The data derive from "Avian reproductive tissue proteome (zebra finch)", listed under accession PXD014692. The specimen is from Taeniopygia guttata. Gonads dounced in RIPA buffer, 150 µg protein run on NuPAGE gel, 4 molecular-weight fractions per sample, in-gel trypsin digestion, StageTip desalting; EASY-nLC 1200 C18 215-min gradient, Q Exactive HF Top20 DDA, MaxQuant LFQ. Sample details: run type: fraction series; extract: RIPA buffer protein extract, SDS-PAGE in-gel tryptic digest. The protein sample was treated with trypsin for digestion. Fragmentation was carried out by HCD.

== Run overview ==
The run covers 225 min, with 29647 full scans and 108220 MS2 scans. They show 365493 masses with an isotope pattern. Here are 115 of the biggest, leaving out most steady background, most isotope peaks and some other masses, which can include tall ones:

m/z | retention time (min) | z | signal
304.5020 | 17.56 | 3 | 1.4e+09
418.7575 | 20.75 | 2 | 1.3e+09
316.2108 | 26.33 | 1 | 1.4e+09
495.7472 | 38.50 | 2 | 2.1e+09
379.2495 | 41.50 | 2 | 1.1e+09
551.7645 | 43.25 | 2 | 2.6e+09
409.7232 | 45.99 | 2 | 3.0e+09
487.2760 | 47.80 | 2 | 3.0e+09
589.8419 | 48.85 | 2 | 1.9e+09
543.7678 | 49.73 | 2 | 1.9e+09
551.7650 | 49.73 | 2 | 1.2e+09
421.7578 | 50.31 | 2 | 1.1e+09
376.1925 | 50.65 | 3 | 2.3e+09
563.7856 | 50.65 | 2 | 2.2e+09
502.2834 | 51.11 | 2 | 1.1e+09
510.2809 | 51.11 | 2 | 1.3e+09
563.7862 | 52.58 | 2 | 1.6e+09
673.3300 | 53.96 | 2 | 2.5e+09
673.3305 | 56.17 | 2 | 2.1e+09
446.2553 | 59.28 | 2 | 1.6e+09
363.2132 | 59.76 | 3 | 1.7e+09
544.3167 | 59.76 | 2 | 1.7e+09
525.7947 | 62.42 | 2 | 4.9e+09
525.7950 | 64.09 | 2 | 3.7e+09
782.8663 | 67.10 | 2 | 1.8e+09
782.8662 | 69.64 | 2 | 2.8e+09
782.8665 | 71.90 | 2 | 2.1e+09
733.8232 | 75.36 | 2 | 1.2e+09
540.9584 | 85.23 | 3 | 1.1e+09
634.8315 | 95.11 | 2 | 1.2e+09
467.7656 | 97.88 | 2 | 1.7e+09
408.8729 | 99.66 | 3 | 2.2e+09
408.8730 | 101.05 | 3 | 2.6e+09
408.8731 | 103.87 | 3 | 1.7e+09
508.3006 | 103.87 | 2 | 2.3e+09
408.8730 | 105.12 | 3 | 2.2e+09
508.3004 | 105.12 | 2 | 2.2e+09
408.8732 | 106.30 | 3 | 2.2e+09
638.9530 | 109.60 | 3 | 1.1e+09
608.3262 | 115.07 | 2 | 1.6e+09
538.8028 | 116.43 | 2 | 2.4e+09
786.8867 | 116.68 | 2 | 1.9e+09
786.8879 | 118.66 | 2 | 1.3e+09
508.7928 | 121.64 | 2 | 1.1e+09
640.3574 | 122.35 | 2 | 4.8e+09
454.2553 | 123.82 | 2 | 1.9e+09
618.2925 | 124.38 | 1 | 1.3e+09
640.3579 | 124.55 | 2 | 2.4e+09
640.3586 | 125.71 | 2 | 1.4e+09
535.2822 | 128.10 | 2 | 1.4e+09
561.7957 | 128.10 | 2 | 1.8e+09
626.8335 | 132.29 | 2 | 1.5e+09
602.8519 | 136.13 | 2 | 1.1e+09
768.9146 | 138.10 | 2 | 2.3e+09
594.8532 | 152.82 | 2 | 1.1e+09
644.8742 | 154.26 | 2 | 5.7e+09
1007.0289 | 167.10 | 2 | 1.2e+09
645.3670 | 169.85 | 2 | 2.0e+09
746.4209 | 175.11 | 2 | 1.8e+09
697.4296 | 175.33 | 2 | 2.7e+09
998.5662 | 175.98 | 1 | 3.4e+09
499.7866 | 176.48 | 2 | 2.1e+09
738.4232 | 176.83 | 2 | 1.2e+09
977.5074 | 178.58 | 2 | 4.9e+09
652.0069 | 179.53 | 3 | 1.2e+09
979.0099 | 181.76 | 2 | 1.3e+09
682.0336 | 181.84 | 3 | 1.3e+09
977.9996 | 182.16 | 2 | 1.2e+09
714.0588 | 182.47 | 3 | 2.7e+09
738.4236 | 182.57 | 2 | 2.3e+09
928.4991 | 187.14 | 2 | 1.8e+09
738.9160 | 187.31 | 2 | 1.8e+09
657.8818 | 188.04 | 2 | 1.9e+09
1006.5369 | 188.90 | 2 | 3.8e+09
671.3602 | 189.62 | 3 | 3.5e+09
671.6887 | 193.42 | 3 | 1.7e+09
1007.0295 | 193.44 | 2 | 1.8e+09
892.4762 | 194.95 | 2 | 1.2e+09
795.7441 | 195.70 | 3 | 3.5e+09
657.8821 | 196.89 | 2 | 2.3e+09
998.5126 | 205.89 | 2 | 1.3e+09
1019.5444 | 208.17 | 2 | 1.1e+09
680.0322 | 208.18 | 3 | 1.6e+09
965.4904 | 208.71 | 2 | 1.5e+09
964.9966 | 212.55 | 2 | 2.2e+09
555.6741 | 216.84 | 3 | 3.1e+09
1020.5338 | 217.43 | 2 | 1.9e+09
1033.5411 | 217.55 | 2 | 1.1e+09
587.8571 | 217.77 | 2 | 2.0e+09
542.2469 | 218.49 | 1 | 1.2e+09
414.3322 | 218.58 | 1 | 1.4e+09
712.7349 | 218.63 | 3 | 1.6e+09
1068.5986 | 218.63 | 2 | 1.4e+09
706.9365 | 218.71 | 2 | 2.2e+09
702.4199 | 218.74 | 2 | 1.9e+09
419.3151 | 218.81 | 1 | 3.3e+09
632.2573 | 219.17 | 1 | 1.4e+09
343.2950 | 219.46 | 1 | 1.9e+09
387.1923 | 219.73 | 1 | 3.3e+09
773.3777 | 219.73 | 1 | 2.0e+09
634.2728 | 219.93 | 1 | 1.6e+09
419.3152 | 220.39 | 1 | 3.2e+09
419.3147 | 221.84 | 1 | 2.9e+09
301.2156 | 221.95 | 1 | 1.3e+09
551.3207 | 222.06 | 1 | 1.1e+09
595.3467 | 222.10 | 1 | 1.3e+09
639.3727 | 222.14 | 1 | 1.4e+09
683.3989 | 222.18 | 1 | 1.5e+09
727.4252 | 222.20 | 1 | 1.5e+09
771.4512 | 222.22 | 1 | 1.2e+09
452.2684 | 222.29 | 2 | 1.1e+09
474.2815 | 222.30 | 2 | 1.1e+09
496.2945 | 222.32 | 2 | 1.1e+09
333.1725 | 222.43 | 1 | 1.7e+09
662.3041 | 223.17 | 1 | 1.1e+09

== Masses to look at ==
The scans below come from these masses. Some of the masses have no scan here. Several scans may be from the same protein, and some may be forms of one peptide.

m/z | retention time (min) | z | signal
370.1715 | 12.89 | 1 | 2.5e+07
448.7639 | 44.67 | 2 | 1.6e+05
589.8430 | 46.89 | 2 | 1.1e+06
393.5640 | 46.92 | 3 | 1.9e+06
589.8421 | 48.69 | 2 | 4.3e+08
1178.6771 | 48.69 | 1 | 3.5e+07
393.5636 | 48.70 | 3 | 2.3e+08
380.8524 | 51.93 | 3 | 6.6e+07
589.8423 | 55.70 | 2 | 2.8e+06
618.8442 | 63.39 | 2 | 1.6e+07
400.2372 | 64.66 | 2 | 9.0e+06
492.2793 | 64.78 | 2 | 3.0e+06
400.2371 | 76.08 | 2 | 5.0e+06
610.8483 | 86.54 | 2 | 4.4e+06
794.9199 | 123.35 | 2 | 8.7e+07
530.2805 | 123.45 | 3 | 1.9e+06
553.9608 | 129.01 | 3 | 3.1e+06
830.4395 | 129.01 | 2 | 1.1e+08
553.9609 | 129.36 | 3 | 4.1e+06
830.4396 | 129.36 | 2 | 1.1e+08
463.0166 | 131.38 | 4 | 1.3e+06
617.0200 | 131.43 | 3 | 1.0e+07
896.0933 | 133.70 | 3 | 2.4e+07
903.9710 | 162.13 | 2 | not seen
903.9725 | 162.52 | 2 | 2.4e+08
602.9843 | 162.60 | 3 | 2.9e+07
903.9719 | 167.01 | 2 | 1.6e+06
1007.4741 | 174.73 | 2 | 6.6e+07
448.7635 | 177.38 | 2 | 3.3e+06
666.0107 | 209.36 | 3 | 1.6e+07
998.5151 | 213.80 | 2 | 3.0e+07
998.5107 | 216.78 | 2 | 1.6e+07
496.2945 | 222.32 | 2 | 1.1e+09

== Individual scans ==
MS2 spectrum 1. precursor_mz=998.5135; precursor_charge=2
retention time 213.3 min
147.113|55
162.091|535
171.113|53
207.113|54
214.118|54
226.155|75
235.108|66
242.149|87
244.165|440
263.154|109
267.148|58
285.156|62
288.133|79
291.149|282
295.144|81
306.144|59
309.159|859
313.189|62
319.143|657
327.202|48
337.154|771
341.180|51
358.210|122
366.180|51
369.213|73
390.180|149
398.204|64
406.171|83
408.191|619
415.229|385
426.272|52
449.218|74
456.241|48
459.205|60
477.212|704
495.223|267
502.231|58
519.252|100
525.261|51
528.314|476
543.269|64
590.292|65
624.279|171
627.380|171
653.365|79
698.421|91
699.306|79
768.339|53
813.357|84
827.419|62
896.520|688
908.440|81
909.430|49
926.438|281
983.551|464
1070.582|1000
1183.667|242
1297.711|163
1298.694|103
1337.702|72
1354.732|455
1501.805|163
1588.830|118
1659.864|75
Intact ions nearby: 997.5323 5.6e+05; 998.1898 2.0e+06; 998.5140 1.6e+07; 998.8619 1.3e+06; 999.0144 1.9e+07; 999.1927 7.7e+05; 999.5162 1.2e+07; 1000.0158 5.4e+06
Peptide matches:
  (ac)-FFASFGNLSSPTAVLGNPK (70%)
  another sequence or form (30%)
Source protein: Hemoglobin subunit beta (B5G106) (or a close relative), if the peptide is right
Fragment matches: 147.113: y1 | 162.091: a1 | 171.113: int AV | 207.113: int SF-CO | 226.155: y2-H2O | 235.108: int SF | 244.165: y2 | 285.156: int GNL | 288.133: int FAS-H2O | 306.144: int FAS | 309.159: a2 | 319.143: b2-H2O | 337.154: b2 | 341.180: y3-NH3 | 358.210: y3 | 369.213: int PTAV | 390.180: b3-H2O | 398.204: y4-NH3 | 406.171: int SFGN | 408.191: b3 | 415.229: y4 | 477.212: b4-H2O | 495.223: b4 | 528.314: y5 | 624.279: b5-H2O | 627.380: y6 | 698.421: y7 | 699.306: b6 | 813.357: b7 | 896.520: y9 | 926.438: b8 | 983.551: y10 | 1070.582: y11 | 1183.667: y12 | 1297.711: y13 | 1337.702: y14-NH3 | 1354.732: y14 | 1501.805: y15 | 1588.830: y16 | 1659.864: y17

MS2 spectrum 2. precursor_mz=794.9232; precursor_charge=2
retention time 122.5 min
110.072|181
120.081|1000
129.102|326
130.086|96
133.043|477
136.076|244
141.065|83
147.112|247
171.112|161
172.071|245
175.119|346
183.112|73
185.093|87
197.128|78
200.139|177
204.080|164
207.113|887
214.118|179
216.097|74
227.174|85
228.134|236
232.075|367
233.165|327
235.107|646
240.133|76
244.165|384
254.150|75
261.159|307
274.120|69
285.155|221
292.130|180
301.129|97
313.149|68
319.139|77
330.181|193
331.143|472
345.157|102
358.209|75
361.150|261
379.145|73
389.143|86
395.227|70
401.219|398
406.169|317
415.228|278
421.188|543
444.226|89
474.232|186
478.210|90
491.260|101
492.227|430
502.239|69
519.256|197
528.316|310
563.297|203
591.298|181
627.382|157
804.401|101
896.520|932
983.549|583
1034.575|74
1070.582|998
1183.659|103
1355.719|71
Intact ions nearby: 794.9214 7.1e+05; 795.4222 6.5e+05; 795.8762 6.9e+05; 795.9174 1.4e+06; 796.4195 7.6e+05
Peptide matches:
  SFGNLSSPTAVLGNPK (99%)
Source protein: Hemoglobin subunit beta (B5G106) (or a close relative)
Fragment matches: 120.081: imm F | 129.102: y1-H2O | 130.086: y1-NH3 | 147.112: y1 | 171.112: int AV | 172.071: int GN | 185.093: int SP | 200.139: int NL-CO | 207.113: a2 | 228.134: int NL | 235.107: b2 | 244.165: y2 | 274.120: b3-H2O | 285.155: int GNL | 292.130: b3 | 319.139: int FGN | 358.209: y3 | 389.143: b4-NH3 | 406.169: b4 | 415.228: y4 | 491.260: a5 | 519.256: b5 | 528.316: y5 | 627.382: y6 | 896.520: y9 | 983.549: y10 | 1070.582: y11 | 1183.659: y12

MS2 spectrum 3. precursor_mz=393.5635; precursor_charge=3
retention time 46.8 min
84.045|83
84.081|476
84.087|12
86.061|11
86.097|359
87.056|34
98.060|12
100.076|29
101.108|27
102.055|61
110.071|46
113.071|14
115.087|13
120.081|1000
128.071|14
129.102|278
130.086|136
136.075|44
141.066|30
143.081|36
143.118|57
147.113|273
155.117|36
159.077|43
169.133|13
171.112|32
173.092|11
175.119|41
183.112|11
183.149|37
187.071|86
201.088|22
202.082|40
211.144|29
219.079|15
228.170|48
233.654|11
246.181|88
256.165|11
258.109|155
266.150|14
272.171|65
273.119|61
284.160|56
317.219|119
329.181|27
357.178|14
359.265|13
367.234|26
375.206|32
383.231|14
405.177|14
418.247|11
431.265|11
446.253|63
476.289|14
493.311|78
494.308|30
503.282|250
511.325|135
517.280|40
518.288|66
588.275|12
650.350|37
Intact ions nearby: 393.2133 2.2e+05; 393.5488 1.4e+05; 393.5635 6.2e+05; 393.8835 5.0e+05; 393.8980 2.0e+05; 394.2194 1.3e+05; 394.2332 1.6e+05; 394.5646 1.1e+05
Peptide matches:
  KVLTSFGEAVK (99%)
Source protein: Hemoglobin subunit beta (B5G106) (or a close relative)
Fragment matches: 84.045: imm E-H2O | 84.081: imm K-NH3 | 86.097: imm L/I | 101.108: a1 | 102.055: imm E | 120.081: imm F | 129.102: y1-H2O | 130.086: y1-NH3 | 143.118: int AV-CO | 147.113: y1 | 159.077: int GE-CO | 171.112: int AV | 173.092: int EA-CO | 187.071: int GE | 201.088: int EA | 211.144: b2-NH3 | 228.170: b2 | 246.181: y2 | 256.165: b5-H2O(2+) | 258.109: int GEA | 317.219: y3 | 357.178: int GEAV | 405.177: int FGEA | 503.282: y5 | 511.325: b5-H2O | 517.280: y10-NH3(2+) | 650.350: y6

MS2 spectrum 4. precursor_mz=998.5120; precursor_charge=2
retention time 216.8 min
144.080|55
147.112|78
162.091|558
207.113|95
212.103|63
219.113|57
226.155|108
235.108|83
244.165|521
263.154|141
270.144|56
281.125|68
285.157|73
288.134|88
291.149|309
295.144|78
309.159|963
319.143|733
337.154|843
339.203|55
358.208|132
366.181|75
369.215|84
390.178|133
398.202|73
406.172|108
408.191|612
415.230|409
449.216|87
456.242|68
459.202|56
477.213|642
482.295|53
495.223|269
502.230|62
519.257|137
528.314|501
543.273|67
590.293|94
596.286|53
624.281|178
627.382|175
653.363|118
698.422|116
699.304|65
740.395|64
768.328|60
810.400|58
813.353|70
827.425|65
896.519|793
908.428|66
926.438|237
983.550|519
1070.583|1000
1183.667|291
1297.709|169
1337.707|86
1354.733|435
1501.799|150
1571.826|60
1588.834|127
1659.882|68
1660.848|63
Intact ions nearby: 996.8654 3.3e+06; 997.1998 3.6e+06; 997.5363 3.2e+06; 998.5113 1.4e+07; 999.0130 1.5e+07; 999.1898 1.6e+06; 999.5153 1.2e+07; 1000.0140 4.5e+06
Relative to scan 2, this peptide measures about 407.18 Da heavier. The peaks in common include scan 2's y3, y4, y5, y6, y9, y10, y11 and y12. Moved by the same mass: scan 2's b4 to 813.353 (b7 here), b5 to 926.438 (b8 here).
Peptide matches:
  (ac)-FFASFGNLSSPTAVLGNPK (60%)
  another sequence or form (40%)
Source protein: Hemoglobin subunit beta (B5G106) (or a close relative), if the peptide is right
Fragment matches: 147.112: y1 | 162.091: a1 | 207.113: int SF-CO | 212.103: int NP | 219.113: int FA | 226.155: y2-H2O | 235.108: int SF | 244.165: y2 | 270.144: int PTA | 285.157: int GNL | 309.159: a2 | 319.143: b2-H2O | 337.154: b2 | 358.208: y3 | 369.215: int PTAV | 390.178: b3-H2O | 398.202: y4-NH3 | 406.172: int SFGN | 408.191: b3 | 415.230: y4 | 477.213: b4-H2O | 482.295: int PTAVL | 495.223: b4 | 528.314: y5 | 624.281: b5-H2O | 627.382: y6 | 698.422: y7 | 813.353: b7 | 896.519: y9 | 908.428: b8-H2O | 926.438: b8 | 983.550: y10 | 1070.583: y11 | 1183.667: y12 | 1297.709: y13 | 1337.707: y14-NH3 | 1354.733: y14 | 1501.799: y15 | 1588.834: y16 | 1659.882: y17

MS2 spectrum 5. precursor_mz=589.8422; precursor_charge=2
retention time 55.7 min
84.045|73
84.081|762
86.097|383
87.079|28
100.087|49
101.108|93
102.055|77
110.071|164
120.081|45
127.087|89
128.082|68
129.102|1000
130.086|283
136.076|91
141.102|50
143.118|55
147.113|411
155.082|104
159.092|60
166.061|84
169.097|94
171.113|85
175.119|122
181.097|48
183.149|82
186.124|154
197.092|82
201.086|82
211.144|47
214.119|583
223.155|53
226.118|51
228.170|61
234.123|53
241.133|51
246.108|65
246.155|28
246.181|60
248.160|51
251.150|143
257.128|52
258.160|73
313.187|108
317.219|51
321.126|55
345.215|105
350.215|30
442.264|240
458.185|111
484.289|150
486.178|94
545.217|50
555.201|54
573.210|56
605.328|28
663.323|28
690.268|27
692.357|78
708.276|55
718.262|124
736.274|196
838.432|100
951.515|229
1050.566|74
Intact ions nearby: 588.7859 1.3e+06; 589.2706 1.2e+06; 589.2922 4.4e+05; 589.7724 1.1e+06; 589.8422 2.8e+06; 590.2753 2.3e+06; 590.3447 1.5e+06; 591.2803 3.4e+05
The same neutral mass as scan 3, in a different charge state, but 9 min later. The peaks in common include scan 3's b2, y1, y2 and y3.
Peptide matches:
  KVLTSFGEAVK (99%)
Source protein: Hemoglobin subunit beta (B5G106) (or a close relative)
Fragment matches: 84.045: imm E-H2O | 84.081: imm K-NH3 | 86.097: imm L/I | 101.108: a1 | 102.055: imm E | 120.081: imm F | 129.102: y1-H2O | 130.086: y1-NH3 | 147.113: y1 | 211.144: b2-NH3 | 228.170: b2 | 246.181: y2 | 317.219: y3 | 838.432: y8 | 951.515: y9

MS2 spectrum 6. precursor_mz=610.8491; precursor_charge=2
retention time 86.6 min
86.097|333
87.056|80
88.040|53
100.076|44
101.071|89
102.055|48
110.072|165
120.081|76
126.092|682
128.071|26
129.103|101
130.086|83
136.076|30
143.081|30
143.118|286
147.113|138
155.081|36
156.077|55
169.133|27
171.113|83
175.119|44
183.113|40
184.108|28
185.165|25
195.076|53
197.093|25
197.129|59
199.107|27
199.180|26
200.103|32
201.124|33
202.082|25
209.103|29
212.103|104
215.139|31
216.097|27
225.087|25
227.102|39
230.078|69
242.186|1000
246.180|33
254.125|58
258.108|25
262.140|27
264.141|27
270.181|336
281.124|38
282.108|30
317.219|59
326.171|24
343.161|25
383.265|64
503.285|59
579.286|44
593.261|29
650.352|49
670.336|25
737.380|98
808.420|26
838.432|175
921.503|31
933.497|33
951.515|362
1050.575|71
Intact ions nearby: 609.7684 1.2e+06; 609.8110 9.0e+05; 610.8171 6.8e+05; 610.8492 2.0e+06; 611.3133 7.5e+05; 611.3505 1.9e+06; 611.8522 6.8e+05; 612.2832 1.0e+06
Peptide matches:
  (ac)-KVLTSFGEAVK (50%)
  K(ac)VLTSFGEAVK (40%)
Positional isomers that this scan does not fully resolve.
Source protein: Hemoglobin subunit beta (B5G106) (or a close relative)
Fragment matches for the leading candidate: 86.097: imm L/I | 102.055: imm E | 120.081: imm F | 129.103: y1-H2O | 130.086: y1-NH3 | 143.118: a1 | 147.113: y1 | 171.113: b1 | 197.129: int LT-H2O | 215.139: int LT | 242.186: a2 | 246.180: y2 | 258.108: int GEA | 270.181: b2 | 317.219: y3 | 383.265: b3 | 503.285: y5 | 650.352: y6 | 737.380: y7 | 838.432: y8 | 933.497: y9-H2O | 951.515: y9 | 1050.575: y10

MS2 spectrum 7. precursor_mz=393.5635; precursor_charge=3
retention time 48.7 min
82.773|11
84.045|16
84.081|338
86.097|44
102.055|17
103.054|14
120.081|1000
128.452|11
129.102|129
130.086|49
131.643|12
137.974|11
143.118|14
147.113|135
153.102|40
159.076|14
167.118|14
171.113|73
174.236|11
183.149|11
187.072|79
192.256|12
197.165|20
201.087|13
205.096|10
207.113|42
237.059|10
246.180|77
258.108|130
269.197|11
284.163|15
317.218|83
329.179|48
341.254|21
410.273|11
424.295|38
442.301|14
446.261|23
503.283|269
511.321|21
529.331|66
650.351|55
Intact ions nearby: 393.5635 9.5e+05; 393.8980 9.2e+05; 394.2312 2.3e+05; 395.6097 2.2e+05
Same precursor as scan 3, but 2 min later. Shared peaks include scan 3's y1, y2, y3, y5 and y6.
Peptide matches:
  KVLTSFGEAVK (99%)
Source protein: Hemoglobin subunit beta (B5G106) (or a close relative)
Fragment matches: 84.045: imm E-H2O | 84.081: imm K-NH3 | 86.097: imm L/I | 102.055: imm E | 120.081: imm F | 129.102: y1-H2O | 130.086: y1-NH3 | 143.118: int AV-CO | 147.113: y1 | 159.076: int GE-CO | 171.113: int AV | 187.072: int GE | 201.087: int EA | 205.096: int FG | 246.180: y2 | 258.108: int GEA | 317.218: y3 | 341.254: b3 | 424.295: b4-H2O | 442.301: b4 | 446.261: y4 | 503.283: y5 | 511.321: b5-H2O | 529.331: b5 | 650.351: y6

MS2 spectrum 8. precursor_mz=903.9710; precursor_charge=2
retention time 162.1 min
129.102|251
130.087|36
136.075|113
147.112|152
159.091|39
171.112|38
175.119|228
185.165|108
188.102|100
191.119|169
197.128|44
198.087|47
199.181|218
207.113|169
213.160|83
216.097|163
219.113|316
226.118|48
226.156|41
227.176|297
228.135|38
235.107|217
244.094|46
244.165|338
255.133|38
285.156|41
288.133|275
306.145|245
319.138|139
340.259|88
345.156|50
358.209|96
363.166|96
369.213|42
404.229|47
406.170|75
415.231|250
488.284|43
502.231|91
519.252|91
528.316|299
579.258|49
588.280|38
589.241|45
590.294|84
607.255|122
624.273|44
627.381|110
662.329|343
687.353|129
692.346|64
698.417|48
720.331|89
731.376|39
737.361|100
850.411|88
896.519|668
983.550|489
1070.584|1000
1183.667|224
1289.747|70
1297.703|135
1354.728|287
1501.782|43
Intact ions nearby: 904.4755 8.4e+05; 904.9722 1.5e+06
Compared with scan 2, this peptide measures about 218.10 Da heavier. Shared peaks include scan 2's y3, y4, y5, y6, y9, y10, y11 and y12. Moved by the same mass: scan 2's b4 to 624.273 (b6 here), b5 to 737.361 (b7 here).
Peptide matches:
  FASFGNLSSPTAVLGNPK (99%)
Source protein: Hemoglobin subunit beta (B5G106) (or a close relative)
Fragment matches: 129.102: y1-H2O | 130.087: y1-NH3 | 147.112: y1 | 171.112: int AV | 185.165: int VL-CO | 191.119: a2 | 207.113: int SF-CO | 213.160: int VL | 219.113: b2 | 226.156: y2-H2O | 228.135: int NL | 235.107: int SF | 244.165: y2 | 285.156: int GNL | 288.133: b3-H2O | 306.145: b3 | 319.138: int FGN | 358.209: y3 | 363.166: int ASFG | 369.213: int PTAV | 406.170: int SFGN | 415.231: y4 | 528.316: y5 | 607.255: b6-NH3 | 624.273: b6 | 627.381: y6 | 698.417: y7 | 720.331: b7-NH3 | 737.361: b7 | 896.519: y9 | 983.550: y10 | 1070.584: y11 | 1183.667: y12 | 1297.703: y13 | 1354.728: y14 | 1501.782: y15

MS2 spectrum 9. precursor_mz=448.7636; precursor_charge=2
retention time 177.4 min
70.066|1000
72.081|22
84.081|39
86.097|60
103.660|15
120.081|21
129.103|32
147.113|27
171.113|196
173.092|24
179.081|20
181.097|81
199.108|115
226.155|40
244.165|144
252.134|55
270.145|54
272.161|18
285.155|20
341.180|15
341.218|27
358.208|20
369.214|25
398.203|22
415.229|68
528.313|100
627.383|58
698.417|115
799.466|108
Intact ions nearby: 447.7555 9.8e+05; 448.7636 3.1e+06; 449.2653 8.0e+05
Compared with scan 2, this peptide measures about 692.32 Da lighter. Shared peaks include that scan's y1, y2, y3, y4, y5 and y6.
Peptide matches:
  PTAVLGNPK (99%)
Source protein: Hemoglobin subunit beta (B5G106) (or a close relative)
Fragment matches: 70.066: imm P | 72.081: imm V | 84.081: imm K-NH3 | 86.097: imm L/I | 129.103: y1-H2O | 147.113: y1 | 171.113: a2 | 173.092: int TA | 181.097: b2-H2O | 199.108: b2 | 226.155: y2-H2O | 244.165: y2 | 252.134: b3-H2O | 270.145: b3 | 272.161: int TAV | 285.155: int LGN | 341.180: y3-NH3 | 341.218: a4 | 358.208: y3 | 369.214: b4 | 398.203: y4-NH3 | 415.229: y4 | 528.313: y5 | 627.383: y6 | 698.417: y7 | 799.466: y8

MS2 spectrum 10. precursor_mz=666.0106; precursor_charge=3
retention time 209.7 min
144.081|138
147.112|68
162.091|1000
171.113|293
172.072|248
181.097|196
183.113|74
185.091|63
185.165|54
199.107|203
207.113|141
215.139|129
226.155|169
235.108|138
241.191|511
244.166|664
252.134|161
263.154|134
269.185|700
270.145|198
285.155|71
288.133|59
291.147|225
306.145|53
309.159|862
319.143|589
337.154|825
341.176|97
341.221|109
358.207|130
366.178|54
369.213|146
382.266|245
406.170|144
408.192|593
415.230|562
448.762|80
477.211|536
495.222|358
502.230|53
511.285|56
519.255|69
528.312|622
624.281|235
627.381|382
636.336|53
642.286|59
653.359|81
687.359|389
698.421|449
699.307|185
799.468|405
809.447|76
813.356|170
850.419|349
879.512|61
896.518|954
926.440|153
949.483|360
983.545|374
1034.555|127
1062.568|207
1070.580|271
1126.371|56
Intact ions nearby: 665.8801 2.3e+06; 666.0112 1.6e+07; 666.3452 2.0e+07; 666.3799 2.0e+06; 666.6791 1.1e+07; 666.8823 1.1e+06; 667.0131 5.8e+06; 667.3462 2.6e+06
Compared with scan 8, the neutral mass is about 189.08 Da heavier. Shared peaks include that scan's y3, y4, y5, y6, y7, y9, y10 and y11. Moved by the same mass: scan 8's b2 to 408.192 (b3 here), b3 to 495.222 (b4 here), b6 to 813.356 (b7 here), b7 to 926.440 (b8 here).
Peptide matches:
  (ac)-FFASFGNLSSPTAVLGNPK (85%)
  another sequence or form (15%)
Source protein: Hemoglobin subunit beta (B5G106) (or a close relative)
Fragment matches: 147.112: y1 | 162.091: a1 | 171.113: int AV | 172.072: int GN | 181.097: int PT-H2O | 185.091: int SP | 199.107: int PT | 207.113: int SF-CO | 226.155: y2-H2O | 235.108: int SF | 244.166: y2 | 252.134: int PTA-H2O | 270.145: int PTA | 285.155: int GNL | 288.133: int FAS-H2O | 306.145: int FAS | 309.159: a2 | 319.143: b2-H2O | 337.154: b2 | 341.176: y3-NH3 | 358.207: y3 | 369.213: int PTAV | 406.170: int SFGN | 408.192: b3 | 415.230: y4 | 448.762: y9(2+) | 477.211: b4-H2O | 495.222: b4 | 511.285: y5-NH3 | 528.312: y5 | 624.281: b5-H2O | 627.381: y6 | 642.286: b5 | 698.421: y7 | 699.307: b6 | 799.468: y8 | 813.356: b7 | 896.518: y9 | 926.440: b8 | 983.545: y10 | 1070.580: y11

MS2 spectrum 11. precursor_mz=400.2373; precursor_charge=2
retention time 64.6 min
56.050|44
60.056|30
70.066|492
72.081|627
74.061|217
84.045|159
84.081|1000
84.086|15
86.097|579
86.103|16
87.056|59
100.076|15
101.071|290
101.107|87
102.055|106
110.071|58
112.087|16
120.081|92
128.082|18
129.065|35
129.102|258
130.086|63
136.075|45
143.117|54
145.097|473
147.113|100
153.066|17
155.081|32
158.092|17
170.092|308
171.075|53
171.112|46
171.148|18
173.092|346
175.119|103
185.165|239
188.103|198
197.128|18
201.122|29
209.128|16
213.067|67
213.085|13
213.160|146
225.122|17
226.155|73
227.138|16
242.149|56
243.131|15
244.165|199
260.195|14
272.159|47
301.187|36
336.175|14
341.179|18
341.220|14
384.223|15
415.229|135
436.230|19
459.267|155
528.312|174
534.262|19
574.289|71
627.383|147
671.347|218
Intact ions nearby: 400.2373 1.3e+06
Against scan 9, this peptide measures about 97.05 Da lighter. The peaks in common include scan 9's y1, y2, y4, y5 and y6. Moved by the same mass: scan 9's b3 to 173.092 (b2 here), b4 to 272.159 (b3 here).
Peptide matches:
  TAVLGNPK (98%)
Source protein: Hemoglobin subunit beta (B5G106) (or a close relative)
Fragment matches: 70.066: imm P | 72.081: imm V | 74.061: a1 | 84.081: imm K-NH3 | 86.097: imm L/I | 87.056: imm N | 101.107: imm K | 129.102: y1-H2O | 130.086: y1-NH3 | 143.117: int AV-CO | 145.097: a2 | 147.113: y1 | 155.081: b2-H2O | 171.112: int AV | 173.092: b2 | 185.165: int VL-CO | 213.160: int VL | 226.155: y2-H2O | 227.138: y2-NH3 | 244.165: y2 | 272.159: b3 | 341.179: y3-NH3 | 341.220: int AVLG | 384.223: int VLGN | 415.229: y4 | 528.312: y5 | 627.383: y6

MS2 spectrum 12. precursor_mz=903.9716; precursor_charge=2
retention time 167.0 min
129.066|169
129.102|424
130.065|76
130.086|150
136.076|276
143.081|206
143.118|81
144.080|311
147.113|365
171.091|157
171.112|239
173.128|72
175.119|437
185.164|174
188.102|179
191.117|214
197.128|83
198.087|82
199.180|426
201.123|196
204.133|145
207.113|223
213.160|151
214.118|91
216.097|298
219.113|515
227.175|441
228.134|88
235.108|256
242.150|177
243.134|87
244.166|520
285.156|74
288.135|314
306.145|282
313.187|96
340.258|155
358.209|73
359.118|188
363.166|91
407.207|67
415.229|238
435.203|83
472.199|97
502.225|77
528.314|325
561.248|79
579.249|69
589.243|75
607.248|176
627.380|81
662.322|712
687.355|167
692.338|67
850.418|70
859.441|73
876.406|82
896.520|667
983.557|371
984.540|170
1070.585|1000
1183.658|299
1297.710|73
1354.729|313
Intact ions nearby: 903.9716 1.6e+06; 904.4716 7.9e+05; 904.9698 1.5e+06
Same precursor as scan 8, but 5 min later. Shared peaks include that scan's y5, y6, y9, y10, y11, y12, y13 and y14.
Peptide matches:
  FASFGNLSSPTAVLGNPK (99%)
Source protein: Hemoglobin subunit beta (B5G106) (or a close relative)
Fragment matches: 129.102: y1-H2O | 130.086: y1-NH3 | 143.118: int AV-CO | 147.113: y1 | 171.112: int AV | 173.128: int LS-CO | 185.164: int VL-CO | 191.117: a2 | 201.123: int LS | 207.113: int SF-CO | 213.160: int VL | 219.113: b2 | 228.134: int NL | 235.108: int SF | 244.166: y2 | 285.156: int GNL | 288.135: b3-H2O | 306.145: b3 | 358.209: y3 | 363.166: int ASFG | 415.229: y4 | 435.203: b4-H2O | 528.314: y5 | 607.248: b6-NH3 | 627.380: y6 | 896.520: y9 | 983.557: y10 | 1070.585: y11 | 1183.658: y12 | 1297.710: y13 | 1354.729: y14

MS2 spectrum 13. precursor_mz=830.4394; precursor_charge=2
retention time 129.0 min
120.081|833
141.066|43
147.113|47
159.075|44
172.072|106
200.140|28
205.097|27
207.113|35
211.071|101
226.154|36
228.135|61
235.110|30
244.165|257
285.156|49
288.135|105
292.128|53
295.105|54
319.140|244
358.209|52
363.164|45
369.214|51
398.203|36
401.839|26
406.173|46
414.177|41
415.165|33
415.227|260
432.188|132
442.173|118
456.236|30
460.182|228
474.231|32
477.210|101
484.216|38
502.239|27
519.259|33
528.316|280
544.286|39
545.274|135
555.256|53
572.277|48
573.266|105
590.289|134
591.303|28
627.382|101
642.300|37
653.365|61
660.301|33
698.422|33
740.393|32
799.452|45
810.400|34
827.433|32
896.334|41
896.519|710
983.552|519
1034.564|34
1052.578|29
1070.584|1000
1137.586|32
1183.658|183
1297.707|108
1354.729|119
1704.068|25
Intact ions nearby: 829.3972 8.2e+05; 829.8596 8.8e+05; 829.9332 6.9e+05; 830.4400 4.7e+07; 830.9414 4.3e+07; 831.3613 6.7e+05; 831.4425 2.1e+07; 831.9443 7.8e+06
Relative to scan 2, this peptide measures about 71.03 Da heavier. The peaks in common include scan 2's y3, y4, y5, y6, y9, y10, y11 and y12. Moved by the same mass: scan 2's b3 to 363.164 (b4 here), b4 to 477.210 (b5 here), b5 to 590.289 (b6 here).
Peptide matches:
  ASFGNLSSPTAVLGNPK (99%)
Source protein: Hemoglobin subunit beta (B5G106) (or a close relative)
Fragment matches: 120.081: imm F | 141.066: b2-H2O | 147.113: y1 | 159.075: b2 | 172.072: int GN | 200.140: int NL-CO | 205.097: int FG | 226.154: y2-H2O | 228.135: int NL | 244.165: y2 | 285.156: int GNL | 288.135: b3-H2O | 292.128: int SFG | 319.140: int FGN | 358.209: y3 | 363.164: b4 | 369.214: int PTAV | 398.203: y4-NH3 | 406.173: int SFGN | 415.227: y4 | 460.182: b5-NH3 | 477.210: b5 | 528.316: y5 | 572.277: b6-H2O | 573.266: b6-NH3 | 590.289: b6 | 627.382: y6 | 660.301: b7-NH3 | 698.422: y7 | 799.452: y8 | 896.519: y9 | 983.552: y10 | 1052.578: y11-H2O | 1070.584: y11 | 1183.658: y12 | 1297.707: y13 | 1354.729: y14

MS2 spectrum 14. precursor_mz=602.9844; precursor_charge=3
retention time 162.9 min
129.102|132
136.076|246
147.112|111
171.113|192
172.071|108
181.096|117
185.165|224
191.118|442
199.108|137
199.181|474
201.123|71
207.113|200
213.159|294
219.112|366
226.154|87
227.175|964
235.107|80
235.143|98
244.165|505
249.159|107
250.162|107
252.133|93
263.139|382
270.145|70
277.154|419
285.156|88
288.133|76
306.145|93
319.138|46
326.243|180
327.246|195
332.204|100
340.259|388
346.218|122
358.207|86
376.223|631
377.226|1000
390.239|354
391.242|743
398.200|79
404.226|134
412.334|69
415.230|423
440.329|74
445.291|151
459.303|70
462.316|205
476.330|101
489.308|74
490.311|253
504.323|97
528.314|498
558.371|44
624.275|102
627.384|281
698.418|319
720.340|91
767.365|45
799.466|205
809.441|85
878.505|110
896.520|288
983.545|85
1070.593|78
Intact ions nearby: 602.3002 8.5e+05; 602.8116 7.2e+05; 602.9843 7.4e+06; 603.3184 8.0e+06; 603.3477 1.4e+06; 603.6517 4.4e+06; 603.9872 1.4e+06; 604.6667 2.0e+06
Same neutral mass as scan 12, in a different charge state, but 4 min earlier. Recurring here: that scan's y2, y3, y4, y5, y6, y9, y10 and y11.
Peptide matches:
  FASFGNLSSPTAVLGNPK (99%)
Source protein: Hemoglobin subunit beta (B5G106) (or a close relative)
Fragment matches: 129.102: y1-H2O | 147.112: y1 | 191.118: a2 | 219.112: b2 | 226.154: y2-H2O | 244.165: y2 | 252.133: int PTA-H2O | 270.145: int PTA | 285.156: int GNL | 288.133: b3-H2O | 306.145: b3 | 319.138: int FGN | 358.207: y3 | 398.200: y4-NH3 | 415.230: y4 | 528.314: y5 | 624.275: b6 | 627.384: y6 | 698.418: y7 | 720.340: b7-NH3 | 799.466: y8 | 878.505: y9-H2O | 896.520: y9 | 983.545: y10 | 1070.593: y11

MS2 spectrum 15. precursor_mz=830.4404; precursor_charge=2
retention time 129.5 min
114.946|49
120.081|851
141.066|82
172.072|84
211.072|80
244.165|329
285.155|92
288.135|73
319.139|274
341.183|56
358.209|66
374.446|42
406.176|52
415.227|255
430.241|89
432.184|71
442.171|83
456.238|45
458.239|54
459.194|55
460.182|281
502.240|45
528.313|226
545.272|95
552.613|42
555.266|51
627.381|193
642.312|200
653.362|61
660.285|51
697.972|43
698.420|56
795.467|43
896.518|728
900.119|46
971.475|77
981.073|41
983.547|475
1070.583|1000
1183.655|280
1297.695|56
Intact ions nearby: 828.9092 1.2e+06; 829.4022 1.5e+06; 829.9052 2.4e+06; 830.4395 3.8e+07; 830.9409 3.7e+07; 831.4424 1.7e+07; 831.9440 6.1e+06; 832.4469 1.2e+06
Same precursor as scan 13. Shared peaks include scan 13's y5, y6, y7, y9, y10, y11, y12 and y13.
Peptide matches:
  ASFGNLSSPTAVLGNPK (99%)
Source protein: Hemoglobin subunit beta (B5G106) (or a close relative)
Fragment matches: 120.081: imm F | 141.066: b2-H2O | 172.072: int GN | 244.165: y2 | 285.155: int GNL | 288.135: b3-H2O | 319.139: int FGN | 341.183: y3-NH3 | 358.209: y3 | 415.227: y4 | 459.194: b5-H2O | 460.182: b5-NH3 | 528.313: y5 | 627.381: y6 | 698.420: y7 | 896.518: y9 | 983.547: y10 | 1070.583: y11 | 1183.655: y12 | 1297.695: y13

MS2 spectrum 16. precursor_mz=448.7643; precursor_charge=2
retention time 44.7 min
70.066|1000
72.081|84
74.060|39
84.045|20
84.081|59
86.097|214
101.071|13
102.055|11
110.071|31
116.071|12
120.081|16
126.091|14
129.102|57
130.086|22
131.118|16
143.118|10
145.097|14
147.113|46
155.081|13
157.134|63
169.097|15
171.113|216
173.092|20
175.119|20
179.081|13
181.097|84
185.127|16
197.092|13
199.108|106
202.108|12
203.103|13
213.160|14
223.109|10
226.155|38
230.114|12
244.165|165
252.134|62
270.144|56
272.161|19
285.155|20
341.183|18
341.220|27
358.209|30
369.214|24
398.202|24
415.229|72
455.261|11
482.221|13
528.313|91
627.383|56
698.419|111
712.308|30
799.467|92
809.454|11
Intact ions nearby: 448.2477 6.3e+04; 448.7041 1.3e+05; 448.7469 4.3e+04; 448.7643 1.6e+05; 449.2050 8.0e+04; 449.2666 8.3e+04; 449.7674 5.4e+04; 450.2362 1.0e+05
The same precursor as scan 9, but 133 min earlier. Recurring here: scan 9's y1, y2, y3, y4, y5, y6, y7 and y8.
Peptide matches:
  PTAVLGNPK (99%)
Source protein: Hemoglobin subunit beta (B5G106) (or a close relative)
Fragment matches: 70.066: imm P | 72.081: imm V | 74.060: imm T | 84.081: imm K-NH3 | 86.097: imm L/I | 129.102: y1-H2O | 130.086: y1-NH3 | 145.097: int TA-CO | 147.113: y1 | 155.081: int TA-H2O | 171.113: a2 | 173.092: int TA | 181.097: b2-H2O | 199.108: b2 | 213.160: int VL | 226.155: y2-H2O | 244.165: y2 | 252.134: b3-H2O | 270.144: b3 | 272.161: int TAV | 285.155: int LGN | 341.183: y3-NH3 | 341.220: a4 | 358.209: y3 | 369.214: b4 | 398.202: y4-NH3 | 415.229: y4 | 528.313: y5 | 627.383: y6 | 698.419: y7 | 799.467: y8

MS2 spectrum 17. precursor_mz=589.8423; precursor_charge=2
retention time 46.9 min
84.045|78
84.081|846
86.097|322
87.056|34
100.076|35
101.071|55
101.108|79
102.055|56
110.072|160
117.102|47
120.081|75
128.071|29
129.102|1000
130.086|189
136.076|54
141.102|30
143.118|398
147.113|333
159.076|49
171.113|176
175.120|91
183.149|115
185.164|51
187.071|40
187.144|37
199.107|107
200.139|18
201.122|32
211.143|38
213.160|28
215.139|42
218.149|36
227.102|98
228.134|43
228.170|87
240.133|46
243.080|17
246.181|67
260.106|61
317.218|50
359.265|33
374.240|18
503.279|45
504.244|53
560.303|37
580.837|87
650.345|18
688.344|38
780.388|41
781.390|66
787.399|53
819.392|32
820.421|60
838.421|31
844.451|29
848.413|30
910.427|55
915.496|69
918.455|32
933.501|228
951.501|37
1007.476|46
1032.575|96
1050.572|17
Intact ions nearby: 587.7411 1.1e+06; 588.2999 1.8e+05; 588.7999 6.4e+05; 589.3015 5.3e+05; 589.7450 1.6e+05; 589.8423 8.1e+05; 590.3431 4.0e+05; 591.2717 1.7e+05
Same precursor as scan 5, but 9 min earlier. Shared peaks include that scan's b2, y1, y2, y3, y8 and y9.
Peptide matches:
  KVLTSFGEAVK (99%)
Source protein: Hemoglobin subunit beta (B5G106) (or a close relative)
Fragment matches: 84.045: imm E-H2O | 84.081: imm K-NH3 | 86.097: imm L/I | 101.108: a1 | 102.055: imm E | 120.081: imm F | 129.102: y1-H2O | 130.086: y1-NH3 | 147.113: y1 | 211.143: b2-NH3 | 228.170: b2 | 246.181: y2 | 317.218: y3 | 503.279: y5 | 580.837: precursor-H2O(2+) | 650.345: y6 | 820.421: y8-H2O | 838.421: y8 | 844.451: b8-H2O | 915.496: b9-H2O | 933.501: b9 | 951.501: y9 | 1032.575: b10 | 1050.572: y10

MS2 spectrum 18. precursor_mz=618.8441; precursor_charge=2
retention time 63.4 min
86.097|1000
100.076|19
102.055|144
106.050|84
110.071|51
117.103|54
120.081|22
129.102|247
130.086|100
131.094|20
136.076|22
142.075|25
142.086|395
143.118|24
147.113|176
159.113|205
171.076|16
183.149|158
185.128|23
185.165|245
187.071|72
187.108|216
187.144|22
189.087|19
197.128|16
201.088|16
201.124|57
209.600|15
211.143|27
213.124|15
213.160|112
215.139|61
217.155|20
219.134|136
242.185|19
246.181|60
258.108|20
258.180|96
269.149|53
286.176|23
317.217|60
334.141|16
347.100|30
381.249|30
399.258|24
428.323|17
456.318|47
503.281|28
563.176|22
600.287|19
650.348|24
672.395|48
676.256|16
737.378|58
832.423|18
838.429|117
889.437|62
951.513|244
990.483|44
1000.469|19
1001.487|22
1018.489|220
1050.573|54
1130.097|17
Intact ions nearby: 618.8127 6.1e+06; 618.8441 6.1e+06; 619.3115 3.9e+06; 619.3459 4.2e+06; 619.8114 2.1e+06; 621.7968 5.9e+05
Compared with scan 17, this peptide measures about 58.00 Da heavier. Recurring here: scan 17's y1, y2, y3, y5, y6, y8, y9 and y10. Moved by the same mass: that scan's b2 to 286.176.
Peptide matches:
  K(cm)VLTSFGEAVK (75%)
  another sequence or form (25%)
Source protein: Hemoglobin subunit beta (B5G106) (or a close relative), if the peptide is right
Fragment matches: 86.097: imm L/I | 102.055: imm E | 120.081: imm F | 129.102: y1-H2O | 130.086: y1-NH3 | 147.113: y1 | 159.113: a1 | 171.076: int TS-H2O | 185.165: int VL-CO | 187.071: int GE | 187.144: int LT-CO | 189.087: int TS | 197.128: int LT-H2O | 201.088: int EA | 213.160: int VL | 215.139: int LT | 246.181: y2 | 258.108: int GEA | 258.180: a2 | 269.149: b2-NH3 | 286.176: b2 | 317.217: y3 | 334.141: int FGE | 381.249: b3-H2O | 399.258: b3 | 503.281: y5 | 650.348: y6 | 737.378: y7 | 838.429: y8 | 951.513: y9 | 1050.573: y10

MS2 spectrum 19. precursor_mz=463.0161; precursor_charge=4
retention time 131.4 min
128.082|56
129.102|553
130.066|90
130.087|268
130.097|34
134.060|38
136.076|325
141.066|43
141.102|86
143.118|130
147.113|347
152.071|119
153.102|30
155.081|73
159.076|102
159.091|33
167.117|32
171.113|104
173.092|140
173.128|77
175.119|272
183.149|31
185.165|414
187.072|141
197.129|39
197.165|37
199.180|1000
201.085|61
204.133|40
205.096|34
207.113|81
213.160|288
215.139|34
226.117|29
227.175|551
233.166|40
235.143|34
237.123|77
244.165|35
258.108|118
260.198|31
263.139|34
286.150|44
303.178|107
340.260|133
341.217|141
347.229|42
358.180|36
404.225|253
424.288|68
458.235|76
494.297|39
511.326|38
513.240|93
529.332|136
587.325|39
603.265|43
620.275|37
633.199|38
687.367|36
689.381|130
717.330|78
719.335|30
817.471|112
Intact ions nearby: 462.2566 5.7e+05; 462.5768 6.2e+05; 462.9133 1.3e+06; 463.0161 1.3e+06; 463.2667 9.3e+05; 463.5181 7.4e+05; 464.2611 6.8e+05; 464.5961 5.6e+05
Peptide matches:
  KVLTSFGEAVKNLDSIK (99%)
Source protein: Hemoglobin subunit beta (B5G106) (or a close relative)
Fragment matches: 129.102: y1-H2O | 130.087: y1-NH3 | 147.113: y1 | 260.198: y2 | 347.229: y3 | 424.288: b4-H2O | 494.297: y9(2+) | 511.326: b5-H2O | 529.332: b5 | 587.325: y11(2+) | 689.381: y6 | 817.471: y7

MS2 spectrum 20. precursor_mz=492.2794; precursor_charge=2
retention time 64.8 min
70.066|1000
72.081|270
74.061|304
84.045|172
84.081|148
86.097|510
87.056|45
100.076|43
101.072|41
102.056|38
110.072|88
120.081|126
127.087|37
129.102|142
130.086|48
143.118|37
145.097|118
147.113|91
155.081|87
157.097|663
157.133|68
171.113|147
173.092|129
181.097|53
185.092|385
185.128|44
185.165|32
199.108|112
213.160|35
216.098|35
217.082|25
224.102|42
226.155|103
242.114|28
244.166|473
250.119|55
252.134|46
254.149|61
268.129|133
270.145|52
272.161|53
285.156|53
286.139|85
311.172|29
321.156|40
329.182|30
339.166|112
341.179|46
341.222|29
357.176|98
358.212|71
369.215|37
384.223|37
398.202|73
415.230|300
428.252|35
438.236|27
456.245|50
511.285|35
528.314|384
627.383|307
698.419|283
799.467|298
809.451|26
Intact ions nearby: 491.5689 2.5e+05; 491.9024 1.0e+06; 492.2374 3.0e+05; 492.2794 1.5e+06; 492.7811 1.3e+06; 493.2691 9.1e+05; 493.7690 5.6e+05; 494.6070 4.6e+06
Against scan 16, the neutral mass is about 87.03 Da heavier. The peaks in common include scan 16's y1, y2, y3, y4, y5, y6, y7 and y8. Shifted by that mass: scan 16's b2 to 286.139 (b3 here), b3 to 357.176 (b4 here), b4 to 456.245 (b5 here).
Peptide matches:
  SPTAVLGNPK (99%)
Source protein: Hemoglobin subunit beta (B5G106) (or a close relative)
Fragment matches: 70.066: imm P | 72.081: imm V | 74.061: imm T | 84.081: imm K-NH3 | 86.097: imm L/I | 87.056: imm N | 129.102: y1-H2O | 130.086: y1-NH3 | 143.118: int AV-CO | 145.097: int TA-CO | 147.113: y1 | 155.081: int TA-H2O | 157.097: a2 | 171.113: int AV | 173.092: int TA | 181.097: int PT-H2O | 185.092: b2 | 185.165: int VL-CO | 199.108: int PT | 213.160: int VL | 226.155: y2-H2O | 244.166: y2 | 252.134: int PTA-H2O | 254.149: int TAV-H2O | 268.129: b3-H2O | 270.145: int PTA | 272.161: int TAV | 285.156: int LGN | 286.139: b3 | 329.182: a4 | 339.166: b4-H2O | 341.179: y3-NH3 | 357.176: b4 | 358.212: y3 | 369.215: int PTAV | 384.223: int VLGN | 398.202: y4-NH3 | 415.230: y4 | 428.252: a5 | 438.236: b5-H2O | 456.245: b5 | 511.285: y5-NH3 | 528.314: y5 | 627.383: y6 | 698.419: y7 | 799.467: y8

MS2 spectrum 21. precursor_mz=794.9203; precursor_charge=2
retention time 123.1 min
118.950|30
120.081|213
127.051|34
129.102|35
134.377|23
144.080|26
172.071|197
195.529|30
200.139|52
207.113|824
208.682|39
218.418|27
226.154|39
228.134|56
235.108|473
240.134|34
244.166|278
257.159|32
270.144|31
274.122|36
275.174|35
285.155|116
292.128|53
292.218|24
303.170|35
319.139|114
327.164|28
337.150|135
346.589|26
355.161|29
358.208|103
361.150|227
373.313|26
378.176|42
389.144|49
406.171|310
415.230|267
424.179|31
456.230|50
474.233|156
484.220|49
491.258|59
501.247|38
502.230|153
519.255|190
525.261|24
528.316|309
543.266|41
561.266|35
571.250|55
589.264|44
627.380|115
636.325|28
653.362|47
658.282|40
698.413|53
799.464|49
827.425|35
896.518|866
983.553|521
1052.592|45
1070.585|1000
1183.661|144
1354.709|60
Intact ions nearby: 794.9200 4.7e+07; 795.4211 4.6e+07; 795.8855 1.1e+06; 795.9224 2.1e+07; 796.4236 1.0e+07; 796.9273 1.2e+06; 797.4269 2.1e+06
Same precursor as scan 2. The peaks in common include scan 2's y3, y4, y5, y6, y9, y10, y11 and y12.
Peptide matches:
  SFGNLSSPTAVLGNPK (99%)
Source protein: Hemoglobin subunit beta (B5G106) (or a close relative)
Fragment matches: 120.081: imm F | 129.102: y1-H2O | 172.071: int GN | 200.139: int NL-CO | 207.113: a2 | 226.154: y2-H2O | 228.134: int NL | 235.108: b2 | 244.166: y2 | 270.144: int PTA | 274.122: b3-H2O | 285.155: int GNL | 292.128: b3 | 319.139: int FGN | 358.208: y3 | 378.176: a4 | 389.144: b4-NH3 | 406.171: b4 | 415.230: y4 | 491.258: a5 | 501.247: b5-H2O | 502.230: b5-NH3 | 519.255: b5 | 528.316: y5 | 589.264: b6-NH3 | 627.380: y6 | 698.413: y7 | 799.464: y8 | 896.518: y9 | 983.553: y10 | 1070.585: y11 | 1183.661: y12

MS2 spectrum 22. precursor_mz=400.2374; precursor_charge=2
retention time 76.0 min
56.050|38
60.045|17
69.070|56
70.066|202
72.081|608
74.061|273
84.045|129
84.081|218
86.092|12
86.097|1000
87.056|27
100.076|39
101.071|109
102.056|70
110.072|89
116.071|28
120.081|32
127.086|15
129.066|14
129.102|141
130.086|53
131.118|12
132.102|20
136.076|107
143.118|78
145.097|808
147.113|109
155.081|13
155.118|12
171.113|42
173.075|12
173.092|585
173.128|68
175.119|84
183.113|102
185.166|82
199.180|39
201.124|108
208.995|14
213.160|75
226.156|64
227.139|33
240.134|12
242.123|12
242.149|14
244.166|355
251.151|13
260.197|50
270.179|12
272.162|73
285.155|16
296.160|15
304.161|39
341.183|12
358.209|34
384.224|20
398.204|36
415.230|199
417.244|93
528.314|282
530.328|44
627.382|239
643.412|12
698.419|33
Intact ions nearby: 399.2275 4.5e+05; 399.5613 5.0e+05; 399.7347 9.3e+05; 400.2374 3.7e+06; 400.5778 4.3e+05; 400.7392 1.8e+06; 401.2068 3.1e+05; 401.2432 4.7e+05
The same precursor as scan 11, but 11 min later. Shared peaks include scan 11's b2, b3, y1, y2, y4, y5 and y6.
Peptide matches:
  TAVLGNPK (99%)
Source protein: Hemoglobin subunit beta (B5G106) (or a close relative)
Fragment matches: 70.066: imm P | 72.081: imm V | 74.061: a1 | 84.081: imm K-NH3 | 86.097: imm L/I | 87.056: imm N | 129.102: y1-H2O | 130.086: y1-NH3 | 143.118: int AV-CO | 145.097: a2 | 147.113: y1 | 155.081: b2-H2O | 171.113: int AV | 173.092: b2 | 185.166: int VL-CO | 213.160: int VL | 226.156: y2-H2O | 227.139: y2-NH3 | 244.166: y2 | 270.179: int VLG | 272.162: b3 | 285.155: int LGN | 341.183: y3-NH3 | 358.209: y3 | 384.224: int VLGN | 398.204: y4-NH3 | 415.230: y4 | 528.314: y5 | 627.382: y6 | 698.419: y7

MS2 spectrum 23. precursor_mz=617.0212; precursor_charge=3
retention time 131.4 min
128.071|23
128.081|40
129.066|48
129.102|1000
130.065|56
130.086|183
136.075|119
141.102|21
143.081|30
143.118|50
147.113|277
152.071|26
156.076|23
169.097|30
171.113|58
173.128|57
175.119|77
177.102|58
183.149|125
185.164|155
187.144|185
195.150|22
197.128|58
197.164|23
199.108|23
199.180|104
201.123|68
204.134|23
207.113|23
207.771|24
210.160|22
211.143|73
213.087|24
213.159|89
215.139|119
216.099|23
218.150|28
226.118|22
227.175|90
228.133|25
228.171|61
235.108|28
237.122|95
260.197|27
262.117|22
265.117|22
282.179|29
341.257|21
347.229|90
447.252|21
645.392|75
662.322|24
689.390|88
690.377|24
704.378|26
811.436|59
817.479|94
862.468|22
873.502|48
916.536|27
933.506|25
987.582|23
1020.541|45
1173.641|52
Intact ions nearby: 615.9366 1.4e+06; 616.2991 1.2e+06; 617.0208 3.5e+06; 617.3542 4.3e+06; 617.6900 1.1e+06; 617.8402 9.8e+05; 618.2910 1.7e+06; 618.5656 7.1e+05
The same neutral mass as scan 19, at another charge and at about the same time. The peaks in common include scan 19's y1, y2, y3, y6 and y7.
Peptide matches:
  KVLTSFGEAVKNLDSIK (99%)
Source protein: Hemoglobin subunit beta (B5G106) (or a close relative)
Fragment matches: 129.102: y1-H2O | 130.086: y1-NH3 | 147.113: y1 | 210.160: b2-H2O | 211.143: b2-NH3 | 228.171: b2 | 260.197: y2 | 341.257: b3 | 347.229: y3 | 689.390: y6 | 704.378: y13(2+) | 811.436: y15(2+) | 817.479: y7 | 862.468: b8 | 916.536: y8 | 933.506: b9 | 987.582: y9 | 1173.641: y11

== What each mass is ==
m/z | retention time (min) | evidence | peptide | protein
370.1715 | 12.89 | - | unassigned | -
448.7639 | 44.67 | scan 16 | PTAVLGNPK | Hemoglobin subunit beta (B5G106) (or a close relative)
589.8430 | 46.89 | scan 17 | KVLTSFGEAVK | Hemoglobin subunit beta (B5G106) (or a close relative)
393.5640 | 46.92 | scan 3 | KVLTSFGEAVK | Hemoglobin subunit beta (B5G106) (or a close relative)
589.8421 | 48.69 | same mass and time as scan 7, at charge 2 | KVLTSFGEAVK | Hemoglobin subunit beta (B5G106) (or a close relative)
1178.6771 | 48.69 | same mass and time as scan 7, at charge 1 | KVLTSFGEAVK | Hemoglobin subunit beta (B5G106) (or a close relative)
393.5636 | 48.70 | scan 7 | KVLTSFGEAVK | Hemoglobin subunit beta (B5G106) (or a close relative)
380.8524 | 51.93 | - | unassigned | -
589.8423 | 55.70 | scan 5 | KVLTSFGEAVK | Hemoglobin subunit beta (B5G106) (or a close relative)
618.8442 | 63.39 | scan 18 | K(cm)VLTSFGEAVK (uncertain) | Hemoglobin subunit beta (B5G106) (or a close relative), if the peptide is right
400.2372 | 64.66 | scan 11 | TAVLGNPK | Hemoglobin subunit beta (B5G106) (or a close relative)
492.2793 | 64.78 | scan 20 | SPTAVLGNPK | Hemoglobin subunit beta (B5G106) (or a close relative)
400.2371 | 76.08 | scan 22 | TAVLGNPK | Hemoglobin subunit beta (B5G106) (or a close relative)
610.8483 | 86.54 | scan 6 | (ac)-KVLTSFGEAVK (site uncertain) | Hemoglobin subunit beta (B5G106) (or a close relative)
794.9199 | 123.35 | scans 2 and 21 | SFGNLSSPTAVLGNPK | Hemoglobin subunit beta (B5G106) (or a close relative)
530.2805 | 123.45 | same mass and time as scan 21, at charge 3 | SFGNLSSPTAVLGNPK | Hemoglobin subunit beta (B5G106) (or a close relative)
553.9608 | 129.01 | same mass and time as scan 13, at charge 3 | ASFGNLSSPTAVLGNPK | Hemoglobin subunit beta (B5G106) (or a close relative)
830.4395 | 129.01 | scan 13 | ASFGNLSSPTAVLGNPK | Hemoglobin subunit beta (B5G106) (or a close relative)
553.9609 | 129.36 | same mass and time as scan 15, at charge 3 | ASFGNLSSPTAVLGNPK | Hemoglobin subunit beta (B5G106) (or a close relative)
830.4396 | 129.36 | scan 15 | ASFGNLSSPTAVLGNPK | Hemoglobin subunit beta (B5G106) (or a close relative)
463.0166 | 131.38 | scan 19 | KVLTSFGEAVKNLDSIK | Hemoglobin subunit beta (B5G106) (or a close relative)
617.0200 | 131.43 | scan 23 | KVLTSFGEAVKNLDSIK | Hemoglobin subunit beta (B5G106) (or a close relative)
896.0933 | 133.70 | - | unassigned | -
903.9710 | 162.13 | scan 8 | FASFGNLSSPTAVLGNPK | Hemoglobin subunit beta (B5G106) (or a close relative)
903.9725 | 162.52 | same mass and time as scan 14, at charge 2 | FASFGNLSSPTAVLGNPK | Hemoglobin subunit beta (B5G106) (or a close relative)
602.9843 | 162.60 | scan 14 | FASFGNLSSPTAVLGNPK | Hemoglobin subunit beta (B5G106) (or a close relative)
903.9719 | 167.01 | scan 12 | FASFGNLSSPTAVLGNPK | Hemoglobin subunit beta (B5G106) (or a close relative)
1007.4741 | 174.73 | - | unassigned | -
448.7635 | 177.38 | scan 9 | PTAVLGNPK | Hemoglobin subunit beta (B5G106) (or a close relative)
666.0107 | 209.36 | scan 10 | (ac)-FFASFGNLSSPTAVLGNPK | Hemoglobin subunit beta (B5G106) (or a close relative)
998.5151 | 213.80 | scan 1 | (ac)-FFASFGNLSSPTAVLGNPK (uncertain) | Hemoglobin subunit beta (B5G106) (or a close relative), if the peptide is right
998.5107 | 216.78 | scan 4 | (ac)-FFASFGNLSSPTAVLGNPK (uncertain) | Hemoglobin subunit beta (B5G106) (or a close relative), if the peptide is right
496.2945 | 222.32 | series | probably an ethoxylated polymer, one of a series with steps of C2H4O | -

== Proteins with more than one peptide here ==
- Scans 2, 3, 5, 6, 7, 8, 9, 10, 11, 12, 13, 14, 15, 16, 17, 19, 20, 21, 22 and 23: 9 peptides of Hemoglobin subunit beta (B5G106). These scans cover residues 42-60 and 67-83 of its 147 residues. Scans 1, 4 and 18 may belong here too.